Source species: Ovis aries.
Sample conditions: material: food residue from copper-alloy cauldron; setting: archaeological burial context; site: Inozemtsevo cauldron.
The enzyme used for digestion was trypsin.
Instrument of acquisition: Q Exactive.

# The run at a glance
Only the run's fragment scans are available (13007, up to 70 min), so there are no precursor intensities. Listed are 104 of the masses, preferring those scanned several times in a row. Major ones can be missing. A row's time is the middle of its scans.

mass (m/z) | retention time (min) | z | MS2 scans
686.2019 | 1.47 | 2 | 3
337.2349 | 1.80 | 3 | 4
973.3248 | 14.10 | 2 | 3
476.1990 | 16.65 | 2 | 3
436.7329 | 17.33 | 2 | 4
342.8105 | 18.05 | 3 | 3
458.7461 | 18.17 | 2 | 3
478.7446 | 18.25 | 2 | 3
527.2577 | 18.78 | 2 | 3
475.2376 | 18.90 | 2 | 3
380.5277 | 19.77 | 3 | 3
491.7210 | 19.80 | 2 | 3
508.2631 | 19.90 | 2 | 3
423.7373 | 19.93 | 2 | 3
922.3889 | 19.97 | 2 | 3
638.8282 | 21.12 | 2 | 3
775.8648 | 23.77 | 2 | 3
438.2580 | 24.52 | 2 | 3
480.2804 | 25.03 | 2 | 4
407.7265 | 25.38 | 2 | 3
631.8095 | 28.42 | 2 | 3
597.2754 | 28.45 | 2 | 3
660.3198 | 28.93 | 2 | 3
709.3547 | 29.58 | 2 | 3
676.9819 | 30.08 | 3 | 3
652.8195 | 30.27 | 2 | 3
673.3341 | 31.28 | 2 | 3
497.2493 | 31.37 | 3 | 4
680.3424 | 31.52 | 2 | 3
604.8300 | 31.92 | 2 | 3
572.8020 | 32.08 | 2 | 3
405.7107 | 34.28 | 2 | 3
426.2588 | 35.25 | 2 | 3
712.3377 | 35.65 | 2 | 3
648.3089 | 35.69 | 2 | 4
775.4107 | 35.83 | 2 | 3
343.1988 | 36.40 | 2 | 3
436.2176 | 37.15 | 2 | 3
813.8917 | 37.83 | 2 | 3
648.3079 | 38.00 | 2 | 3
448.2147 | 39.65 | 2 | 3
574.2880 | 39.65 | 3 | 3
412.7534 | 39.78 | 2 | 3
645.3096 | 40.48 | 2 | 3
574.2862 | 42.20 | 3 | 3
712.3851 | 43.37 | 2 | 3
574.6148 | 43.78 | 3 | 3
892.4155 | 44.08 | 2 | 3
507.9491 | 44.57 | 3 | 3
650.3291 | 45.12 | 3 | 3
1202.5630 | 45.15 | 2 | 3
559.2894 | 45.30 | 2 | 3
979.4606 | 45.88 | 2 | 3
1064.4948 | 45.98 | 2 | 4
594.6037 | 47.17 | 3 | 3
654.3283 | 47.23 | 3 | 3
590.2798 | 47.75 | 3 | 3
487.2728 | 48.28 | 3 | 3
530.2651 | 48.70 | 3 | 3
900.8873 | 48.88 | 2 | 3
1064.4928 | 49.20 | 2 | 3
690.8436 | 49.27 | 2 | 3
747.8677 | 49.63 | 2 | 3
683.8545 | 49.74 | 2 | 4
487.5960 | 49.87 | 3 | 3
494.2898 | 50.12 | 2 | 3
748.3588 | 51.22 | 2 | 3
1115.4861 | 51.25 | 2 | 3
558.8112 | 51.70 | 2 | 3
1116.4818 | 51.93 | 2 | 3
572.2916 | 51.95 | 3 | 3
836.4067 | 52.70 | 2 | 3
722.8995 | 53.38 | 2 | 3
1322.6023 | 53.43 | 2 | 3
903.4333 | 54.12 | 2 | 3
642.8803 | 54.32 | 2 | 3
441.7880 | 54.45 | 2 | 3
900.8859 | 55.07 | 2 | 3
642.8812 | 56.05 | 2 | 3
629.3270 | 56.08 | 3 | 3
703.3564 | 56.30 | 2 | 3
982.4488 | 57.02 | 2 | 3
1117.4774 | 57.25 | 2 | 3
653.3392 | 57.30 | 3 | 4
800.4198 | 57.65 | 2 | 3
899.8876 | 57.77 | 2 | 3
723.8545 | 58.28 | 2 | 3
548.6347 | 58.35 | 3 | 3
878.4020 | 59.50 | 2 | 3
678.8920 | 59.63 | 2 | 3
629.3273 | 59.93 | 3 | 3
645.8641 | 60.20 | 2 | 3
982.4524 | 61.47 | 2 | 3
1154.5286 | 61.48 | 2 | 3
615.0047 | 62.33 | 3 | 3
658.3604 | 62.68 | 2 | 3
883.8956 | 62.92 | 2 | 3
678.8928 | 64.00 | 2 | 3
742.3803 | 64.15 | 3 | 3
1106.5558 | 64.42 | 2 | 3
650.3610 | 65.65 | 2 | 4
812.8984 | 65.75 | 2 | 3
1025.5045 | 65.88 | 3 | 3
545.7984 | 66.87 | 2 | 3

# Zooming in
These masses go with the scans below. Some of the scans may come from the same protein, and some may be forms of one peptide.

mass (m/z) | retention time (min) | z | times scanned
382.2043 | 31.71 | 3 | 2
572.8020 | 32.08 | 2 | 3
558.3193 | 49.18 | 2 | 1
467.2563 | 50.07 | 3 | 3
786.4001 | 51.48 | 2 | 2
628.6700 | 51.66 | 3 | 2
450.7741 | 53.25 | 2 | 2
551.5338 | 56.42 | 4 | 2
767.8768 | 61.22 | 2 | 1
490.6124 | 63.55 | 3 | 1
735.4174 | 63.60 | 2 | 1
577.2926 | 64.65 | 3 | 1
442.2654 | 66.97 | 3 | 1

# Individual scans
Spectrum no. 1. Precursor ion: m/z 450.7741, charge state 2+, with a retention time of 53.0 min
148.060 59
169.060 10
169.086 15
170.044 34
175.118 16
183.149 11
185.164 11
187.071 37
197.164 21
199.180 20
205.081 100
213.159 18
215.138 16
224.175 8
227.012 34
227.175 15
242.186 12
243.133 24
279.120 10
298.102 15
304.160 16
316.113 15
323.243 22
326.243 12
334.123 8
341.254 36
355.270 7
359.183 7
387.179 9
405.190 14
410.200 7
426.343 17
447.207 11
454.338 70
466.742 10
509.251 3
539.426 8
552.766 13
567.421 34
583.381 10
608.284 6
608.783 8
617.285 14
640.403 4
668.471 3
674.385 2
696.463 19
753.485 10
Fragment matches: y1 148.060, y2 205.081, y3 334.123, y4 447.207, b2 242.186, b3 341.254, b4 454.338, b5 567.421, b6 696.463, b7 753.485, y2-H2O 187.071, y3-H2O 316.113, b2-H2O 224.175, b3-H2O 323.243, a4 426.343, a5 539.426, a6 668.471, int. LV-CO 185.164, int. IL-CO 199.180, int. LV 213.159, int. LE-CO 215.138, int. IL 227.175, int. LE 243.133, int. LVI 326.243
Interpretation: KLVILEGE - 0.99

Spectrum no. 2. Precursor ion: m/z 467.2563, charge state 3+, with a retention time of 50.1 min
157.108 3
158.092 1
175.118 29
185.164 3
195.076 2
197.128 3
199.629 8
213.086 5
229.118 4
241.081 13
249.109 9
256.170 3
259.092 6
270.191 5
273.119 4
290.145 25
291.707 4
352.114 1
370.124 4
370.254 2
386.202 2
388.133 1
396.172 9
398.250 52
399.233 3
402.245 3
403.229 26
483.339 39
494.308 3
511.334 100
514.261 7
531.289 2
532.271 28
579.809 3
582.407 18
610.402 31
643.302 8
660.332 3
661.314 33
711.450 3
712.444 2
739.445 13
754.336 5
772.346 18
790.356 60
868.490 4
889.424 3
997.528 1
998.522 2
Fragment matches: y1 175.118, y2 290.145, y3 403.229, y4 532.271, y5 661.314, y6 790.356, y7 889.424, b2 270.191, b3 398.250, b3²⁺ 199.629, b4 511.334, b4²⁺ 256.170, b5 610.402, b6 739.445, b7 868.490, b8 997.528, y1-H2O 157.108, y1-NH3 158.092, y2-NH3 273.119, y3-NH3 386.202, y4-H2O 514.261, y5-H2O 643.302, y6-H2O 772.346, b4-NH3 494.308, a3 370.254, a4 483.339, a5 582.407, a6 711.450, int. VE 229.118, int. EE-H2O 241.081, int. EE 259.092, int. EEE-H2O 370.124, int. EEE 388.133
Interpretation: RIQLVEEELDR - 0.99

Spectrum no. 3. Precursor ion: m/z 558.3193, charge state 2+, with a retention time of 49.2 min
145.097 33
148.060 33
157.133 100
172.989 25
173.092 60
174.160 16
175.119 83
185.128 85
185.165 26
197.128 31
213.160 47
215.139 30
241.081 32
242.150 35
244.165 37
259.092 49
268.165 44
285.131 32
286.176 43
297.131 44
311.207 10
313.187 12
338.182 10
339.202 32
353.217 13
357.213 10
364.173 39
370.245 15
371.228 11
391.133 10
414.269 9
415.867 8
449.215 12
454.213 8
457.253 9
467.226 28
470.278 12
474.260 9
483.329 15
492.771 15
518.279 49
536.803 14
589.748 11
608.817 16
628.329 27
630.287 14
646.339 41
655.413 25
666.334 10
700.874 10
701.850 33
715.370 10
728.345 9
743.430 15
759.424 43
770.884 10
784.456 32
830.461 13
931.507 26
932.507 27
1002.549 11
Fragment matches: y1 148.060, y4 518.279, y5 646.339, y6 759.424, y7 830.461, y8 931.507, y9 1002.549, b2 185.128, b3 286.176, b4 357.213, y2-H2O 259.092, y5-H2O 628.329, y8-H2O²⁺ 457.253, y9-H2O²⁺ 492.771, b3-H2O 268.165, b4-H2O 339.202, a2 157.133, int. ALQ 313.187, int. KLE-H2O 353.217, int. LQK 370.245, int. KLE 371.228, int. LQKL 483.329, y8 13C 932.507
Interpretation: LATALQKLEE - 0.99

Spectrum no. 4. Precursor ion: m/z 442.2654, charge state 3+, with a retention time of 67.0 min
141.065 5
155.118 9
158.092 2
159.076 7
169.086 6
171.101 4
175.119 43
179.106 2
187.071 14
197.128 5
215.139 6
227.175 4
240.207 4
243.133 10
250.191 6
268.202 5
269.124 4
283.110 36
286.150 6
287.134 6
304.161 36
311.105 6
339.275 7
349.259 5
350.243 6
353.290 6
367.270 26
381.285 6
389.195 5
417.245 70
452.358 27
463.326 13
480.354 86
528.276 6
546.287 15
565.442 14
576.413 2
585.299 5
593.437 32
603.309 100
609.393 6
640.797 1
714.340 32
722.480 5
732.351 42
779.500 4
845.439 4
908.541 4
Fragment matches: y1 175.119, y2 304.161, y3 417.245, y4 546.287, y5 603.309, y6 732.351, y7 845.439, b1 155.118, b2 268.202, b3 367.270, b4 480.354, b5 593.437, b6 722.480, b7 779.500, b8 908.541, y1-NH3 158.092, y2-H2O 286.150, y2-NH3 287.134, y4-H2O 528.276, y5-H2O 585.299, y6-H2O 714.340, b2-H2O 250.191, b3-H2O 349.259, b3-NH3 350.243, b4-NH3 463.326, b5-NH3 576.413, a2 240.207, a3 339.275, a4 452.358, a5 565.442, int. EG-CO 159.076, int. EG 187.071, int. LE-CO 215.139, int. IL 227.175, int. LE 243.133
Interpretation: [+26.0157]-KLVILEGELER - 0.90

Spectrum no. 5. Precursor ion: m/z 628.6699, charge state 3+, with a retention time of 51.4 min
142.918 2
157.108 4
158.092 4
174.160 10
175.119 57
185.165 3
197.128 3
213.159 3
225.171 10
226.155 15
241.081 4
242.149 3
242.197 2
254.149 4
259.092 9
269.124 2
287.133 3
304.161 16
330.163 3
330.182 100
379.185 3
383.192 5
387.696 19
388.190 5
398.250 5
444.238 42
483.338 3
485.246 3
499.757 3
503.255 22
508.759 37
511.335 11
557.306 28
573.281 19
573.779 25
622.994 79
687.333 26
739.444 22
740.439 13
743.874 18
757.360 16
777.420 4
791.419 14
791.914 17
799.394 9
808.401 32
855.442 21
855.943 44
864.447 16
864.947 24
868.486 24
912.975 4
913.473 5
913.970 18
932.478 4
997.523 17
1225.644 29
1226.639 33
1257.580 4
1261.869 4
Compared with scan 2, this peptide measures about 484.24 Da heavier. Recurring here: that scan's b3, b4, b6, b7, b8 and y1.
Fragment matches: y1 175.119, y2 304.161, y4 503.255, y5²⁺ 330.182, y6²⁺ 387.696, y7²⁺ 444.238, y8²⁺ 508.759, y9²⁺ 573.281, y11²⁺ 687.333, y12²⁺ 743.874, y14²⁺ 864.447, b3 398.250, b4 511.335, b6 739.444, b7 868.486, b8 997.523, b10 1225.644, b14²⁺ 855.442, y1-H2O 157.108, y1-NH3 158.092, y2-NH3 287.133, y4-H2O 485.246, y6-NH3 757.360, y6-NH3²⁺ 379.185, y8-H2O²⁺ 499.757, y13-NH3²⁺ 799.394, y14-NH3²⁺ 855.943, a2 242.197, a4 483.338, p-NH3³⁺ 622.994, int. LV-CO 185.165, int. LV 213.159, int. EE-H2O 241.081, int. IQ 242.149, int. EE 259.092, y9²⁺ 13C 573.779, y14²⁺ 13C 864.947, b10 13C 1226.639
Interpretation: RIQLVEEELDRAQER - 0.99

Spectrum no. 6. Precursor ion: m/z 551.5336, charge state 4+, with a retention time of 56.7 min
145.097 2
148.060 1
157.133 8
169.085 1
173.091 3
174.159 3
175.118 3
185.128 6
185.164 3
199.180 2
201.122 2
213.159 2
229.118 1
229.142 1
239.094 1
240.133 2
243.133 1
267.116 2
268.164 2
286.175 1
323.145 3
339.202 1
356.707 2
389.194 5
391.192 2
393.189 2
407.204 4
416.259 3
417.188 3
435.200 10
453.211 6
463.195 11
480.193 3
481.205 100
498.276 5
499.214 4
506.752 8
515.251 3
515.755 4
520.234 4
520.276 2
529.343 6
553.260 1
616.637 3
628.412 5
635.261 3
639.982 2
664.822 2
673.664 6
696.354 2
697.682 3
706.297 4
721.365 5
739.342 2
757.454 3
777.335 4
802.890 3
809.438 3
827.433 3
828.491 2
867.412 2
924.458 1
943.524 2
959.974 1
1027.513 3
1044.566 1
Fragment matches: y1 175.118, y3 391.192, y4 520.234, y5 635.261, y6 706.297, y7 777.335, y10²⁺ 553.260, y14²⁺ 802.890, y15²⁺ 867.412, y17³⁺ 639.982, y18³⁺ 673.664, b2 185.128, b3 286.175, b3-H2O 268.164, b4-H2O 339.202, a2 157.133
Interpretation: LATALQ[+0.9840]KLEEAEKAADESER - 0.90

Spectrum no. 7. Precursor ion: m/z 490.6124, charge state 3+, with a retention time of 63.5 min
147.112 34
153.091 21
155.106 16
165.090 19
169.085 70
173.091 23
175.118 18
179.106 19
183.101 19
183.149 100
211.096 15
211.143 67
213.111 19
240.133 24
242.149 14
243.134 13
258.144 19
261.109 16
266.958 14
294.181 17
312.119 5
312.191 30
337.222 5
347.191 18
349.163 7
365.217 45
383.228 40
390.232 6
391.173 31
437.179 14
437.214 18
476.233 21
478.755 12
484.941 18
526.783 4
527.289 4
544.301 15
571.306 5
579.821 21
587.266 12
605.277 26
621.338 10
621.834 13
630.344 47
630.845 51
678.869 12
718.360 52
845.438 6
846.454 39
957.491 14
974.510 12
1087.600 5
Fragment matches: y1 147.112, y3 347.191, y4 476.233, y5 605.277, y6 718.360, y7 846.454, y8 974.510, y9 1087.600, y9²⁺ 544.301, y10²⁺ 579.821, y11²⁺ 630.344, b2 211.143, b3 312.191, b4 383.228, y2-H2O 258.144, y5-H2O 587.266, y8-NH3 957.491, y8-H2O²⁺ 478.755, y10-NH3²⁺ 571.306, y11-H2O²⁺ 621.338, y11-NH3²⁺ 621.834, b3-H2O 294.181, b4-H2O 365.217, a2 183.149, int. AT 173.091, int. LQ 242.149, int. LE 243.134, y11²⁺ 13C 630.845
Interpretation: [+26.0157]-LATALQKLEEAEK - 0.75; something else - 0.25

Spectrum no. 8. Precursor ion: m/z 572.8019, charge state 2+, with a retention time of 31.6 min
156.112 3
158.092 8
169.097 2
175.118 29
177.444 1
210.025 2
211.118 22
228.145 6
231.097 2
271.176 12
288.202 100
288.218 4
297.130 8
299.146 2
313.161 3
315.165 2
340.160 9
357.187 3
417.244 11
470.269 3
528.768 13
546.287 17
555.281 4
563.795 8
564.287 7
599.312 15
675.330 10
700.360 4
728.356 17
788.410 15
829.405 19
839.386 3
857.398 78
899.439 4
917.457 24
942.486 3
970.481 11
Fragment matches: y1 175.118, y2 288.202, y3 417.244, y4 546.287, y5 675.330, y6 788.410, y7 917.457, b2 228.145, b3 357.187, b4 470.269, b5 599.312, b6 728.356, b7 857.398, b8 970.481, y1-NH3 158.092, y2-NH3 271.176, y7-H2O 899.439, y8-NH3²⁺ 528.768, b2-NH3 211.118, b3-NH3 340.160, b7-H2O 839.386, a6 700.360, a7 829.405, a8 942.486, p-H2O²⁺ 563.795, p-NH3²⁺ 564.287
Interpretation: ARQ[+0.9840]LEEELR - 0.99

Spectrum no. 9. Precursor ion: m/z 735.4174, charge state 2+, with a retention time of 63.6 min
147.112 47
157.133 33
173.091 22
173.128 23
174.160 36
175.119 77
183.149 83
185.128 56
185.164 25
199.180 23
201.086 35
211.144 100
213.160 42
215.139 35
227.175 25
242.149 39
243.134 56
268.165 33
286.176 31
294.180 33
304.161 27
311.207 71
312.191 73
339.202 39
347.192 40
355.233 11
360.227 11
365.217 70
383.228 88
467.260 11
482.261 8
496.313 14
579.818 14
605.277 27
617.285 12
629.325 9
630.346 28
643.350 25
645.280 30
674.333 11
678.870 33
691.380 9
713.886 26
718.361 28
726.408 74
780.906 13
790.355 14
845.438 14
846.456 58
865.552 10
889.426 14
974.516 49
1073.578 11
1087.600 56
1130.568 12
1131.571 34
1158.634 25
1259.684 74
Fragment matches: y1 147.112, y3 347.192, y5 605.277, y6 718.361, y7 846.456, y8 974.516, y9 1087.600, y10 1158.634, y10²⁺ 579.818, y11 1259.684, y11²⁺ 630.346, b2 211.144, b3 312.191, b4 383.228, b5 496.313, b8 865.552, b3-H2O 294.180, b4-H2O 365.217, a2 183.149, a4 355.233, p-H2O²⁺ 726.408, int. AL-CO 157.133, int. AT 173.091, int. AL 185.128, int. EA 201.086, int. LE-CO 215.139, int. LQ 242.149, int. LE 243.134, int. TAL-H2O 268.165, int. TAL 286.176
Interpretation: [+26.0157]-LATALQKLEEAEK - 0.65; something else - 0.35

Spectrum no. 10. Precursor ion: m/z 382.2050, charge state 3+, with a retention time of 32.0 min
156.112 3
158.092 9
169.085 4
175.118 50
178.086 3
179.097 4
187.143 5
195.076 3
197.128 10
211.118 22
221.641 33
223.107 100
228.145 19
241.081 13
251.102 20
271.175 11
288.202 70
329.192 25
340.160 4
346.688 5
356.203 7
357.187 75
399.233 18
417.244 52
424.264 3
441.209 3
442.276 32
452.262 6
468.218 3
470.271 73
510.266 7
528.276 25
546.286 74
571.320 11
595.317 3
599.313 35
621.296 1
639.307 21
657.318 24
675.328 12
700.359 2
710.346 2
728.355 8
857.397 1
Same neutral mass as scan 8, at another charge and at about the same time. The peaks in common include that scan's b5, b6, b7, y1, y2, y3, y4 and y5.
Fragment matches: y1 175.118, y2 288.202, y3 417.244, y4 546.286, y5 675.328, b2 228.145, b3 357.187, b3²⁺ 179.097, b4 470.271, b5 599.313, b6 728.355, b7 857.397, y1-NH3 158.092, y2-NH3 271.175, y3-H2O 399.233, y4-H2O 528.276, y5-H2O 657.318, b2-NH3 211.118, b3-NH3 340.160, b4-H2O 452.262, b6-H2O 710.346, a3 329.192, a4 442.276, a5 571.320, a6 700.359
Interpretation: ARQ[+0.9840]LEEELR - 0.99

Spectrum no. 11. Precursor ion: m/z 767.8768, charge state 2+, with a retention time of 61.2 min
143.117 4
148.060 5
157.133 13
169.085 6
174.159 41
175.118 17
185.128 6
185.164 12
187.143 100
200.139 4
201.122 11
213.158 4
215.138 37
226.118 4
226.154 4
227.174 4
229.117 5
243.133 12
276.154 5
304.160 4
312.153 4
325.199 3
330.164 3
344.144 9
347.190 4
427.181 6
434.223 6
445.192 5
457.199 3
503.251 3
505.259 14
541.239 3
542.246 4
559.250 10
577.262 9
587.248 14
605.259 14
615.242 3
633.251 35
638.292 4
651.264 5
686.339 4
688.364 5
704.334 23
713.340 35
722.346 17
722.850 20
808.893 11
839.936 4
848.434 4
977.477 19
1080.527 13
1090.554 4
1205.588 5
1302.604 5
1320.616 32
Fragment matches: y1 148.060, y2 276.154, y3 347.190, y4 434.223, y5 505.259, y8 848.434, y9 977.477, y10 1090.554, y11 1205.588, y12 1320.616, b2 215.138, b3 330.164, b4 445.192, y12-H2O 1302.604, b3-H2O 312.153, b4-H2O 427.181, a2 187.143, int. IDD 344.144
Interpretation: TIDDLEETLASAKE - 0.99

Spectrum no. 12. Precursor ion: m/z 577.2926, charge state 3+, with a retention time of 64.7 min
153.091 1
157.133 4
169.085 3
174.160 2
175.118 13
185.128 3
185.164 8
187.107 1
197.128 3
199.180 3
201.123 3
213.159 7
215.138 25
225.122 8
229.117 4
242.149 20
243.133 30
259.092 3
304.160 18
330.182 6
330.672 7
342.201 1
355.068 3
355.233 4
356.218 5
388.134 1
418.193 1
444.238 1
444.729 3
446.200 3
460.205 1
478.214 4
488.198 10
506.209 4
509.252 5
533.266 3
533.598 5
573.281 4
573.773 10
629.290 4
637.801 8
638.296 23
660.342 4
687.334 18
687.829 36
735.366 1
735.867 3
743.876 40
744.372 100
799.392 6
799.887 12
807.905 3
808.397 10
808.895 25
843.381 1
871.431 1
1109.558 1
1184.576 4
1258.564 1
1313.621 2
Fragment matches: y1 175.118, y2 304.160, y5 660.342, y5²⁺ 330.672, y7²⁺ 444.729, y8²⁺ 509.252, y9²⁺ 573.773, y10²⁺ 638.296, y11²⁺ 687.829, y12²⁺ 744.372, y13²⁺ 808.895, b2 243.133, b3 356.218, y7-NH3 871.431, y10-NH3 1258.564, y10-H2O²⁺ 629.290, y12-H2O²⁺ 735.366, y12-NH3²⁺ 735.867, y13-H2O²⁺ 799.887, b2-H2O 225.122, a2 215.138, int. LV-CO 185.164, int. VE-CO 201.123, int. LV 213.159, int. VE 229.117, int. EE 259.092, int. Q[+0.9840]LV 342.201, int. EEE 388.134
Interpretation: IQ[+0.9840]LVEEELDRAQ[+0.9840]ER - 0.90; IQLVEEELDRAQ[+0.9840]ER isolated at M+1 - 0.10
The 1 Da shift has two readings: isotope or deamidation.

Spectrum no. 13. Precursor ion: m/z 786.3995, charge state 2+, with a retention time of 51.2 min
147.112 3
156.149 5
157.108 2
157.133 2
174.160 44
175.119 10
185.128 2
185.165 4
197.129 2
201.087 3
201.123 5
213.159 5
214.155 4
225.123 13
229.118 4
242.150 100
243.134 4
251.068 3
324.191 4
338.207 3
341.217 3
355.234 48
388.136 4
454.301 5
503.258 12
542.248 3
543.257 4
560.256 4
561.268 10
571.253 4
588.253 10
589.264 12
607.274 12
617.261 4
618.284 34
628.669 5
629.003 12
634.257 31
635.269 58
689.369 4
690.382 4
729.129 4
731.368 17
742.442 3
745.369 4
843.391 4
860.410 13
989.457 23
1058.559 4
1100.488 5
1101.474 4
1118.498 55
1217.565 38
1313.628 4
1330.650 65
Fragment matches: y4 503.258, y5 618.284, y6 731.368, y7 860.410, y8 989.457, y9 1118.498, y10 1217.565, y11 1330.650, b2 242.150, b3 355.234, b4 454.301, y7-NH3 843.391, y9-H2O 1100.488, y9-NH3 1101.474, y11-NH3 1313.628, b2-NH3 225.123, b3-NH3 338.207, a2 214.155, int. LV-CO 185.165, int. VE-CO 201.123, int. LV 213.159, int. VE 229.118, int. EL 243.134, int. QLV 341.217, int. EEE 388.136
Interpretation: IQLVEEELDRAQE - 0.99

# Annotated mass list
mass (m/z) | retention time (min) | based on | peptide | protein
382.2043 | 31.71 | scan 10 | ARQ[+0.9840]LEEELR | Tropomyosin alpha-4 chain (A0A6P3E0T4)
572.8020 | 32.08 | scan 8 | ARQ[+0.9840]LEEELR | Tropomyosin alpha-4 chain (A0A6P3E0T4)
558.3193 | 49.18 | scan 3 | LATALQKLEE | Tropomyosin alpha-4 chain (A0A6P3E0T4)
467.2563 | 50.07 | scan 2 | RIQLVEEELDR | Tropomyosin alpha-4 chain (A0A6P3E0T4)
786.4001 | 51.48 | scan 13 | IQLVEEELDRAQE | Tropomyosin alpha-4 chain (A0A6P3E0T4)
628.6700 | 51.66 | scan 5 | RIQLVEEELDRAQER | Tropomyosin alpha-4 chain (A0A6P3E0T4)
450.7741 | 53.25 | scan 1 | KLVILEGE | Tropomyosin alpha-4 chain (A0A6P3E0T4)
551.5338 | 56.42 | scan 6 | LATALQ[+0.9840]KLEEAEKAADESER | Tropomyosin alpha-4 chain (A0A6P3E0T4)
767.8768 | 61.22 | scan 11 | TIDDLEETLASAKE | Tropomyosin alpha-4 chain (A0A6P3E0T4)
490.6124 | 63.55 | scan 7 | [+26.0157]-LATALQKLEEAEK (uncertain) | Tropomyosin alpha-4 chain (A0A6P3E0T4), if the peptide is right
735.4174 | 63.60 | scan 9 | [+26.0157]-LATALQKLEEAEK (uncertain) | Tropomyosin alpha-4 chain (A0A6P3E0T4), if the peptide is right
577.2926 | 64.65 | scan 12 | IQ[+0.9840]LVEEELDRAQ[+0.9840]ER | Tropomyosin alpha-4 chain (A0A6P3E0T4)
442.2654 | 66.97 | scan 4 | [+26.0157]-KLVILEGELER | Tropomyosin alpha-4 chain (A0A6P3E0T4)

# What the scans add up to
- Scans 1, 2, 3, 4, 5, 6, 8, 10, 11, 12 and 13: 10 peptides of Tropomyosin alpha-4 chain (JEQ12_009056, A0A6P3E0T4). These scans cover residues 91-125, 168-178, 190-198 and 252-265 of its 284 residues. Scans 7 and 9 may belong here too.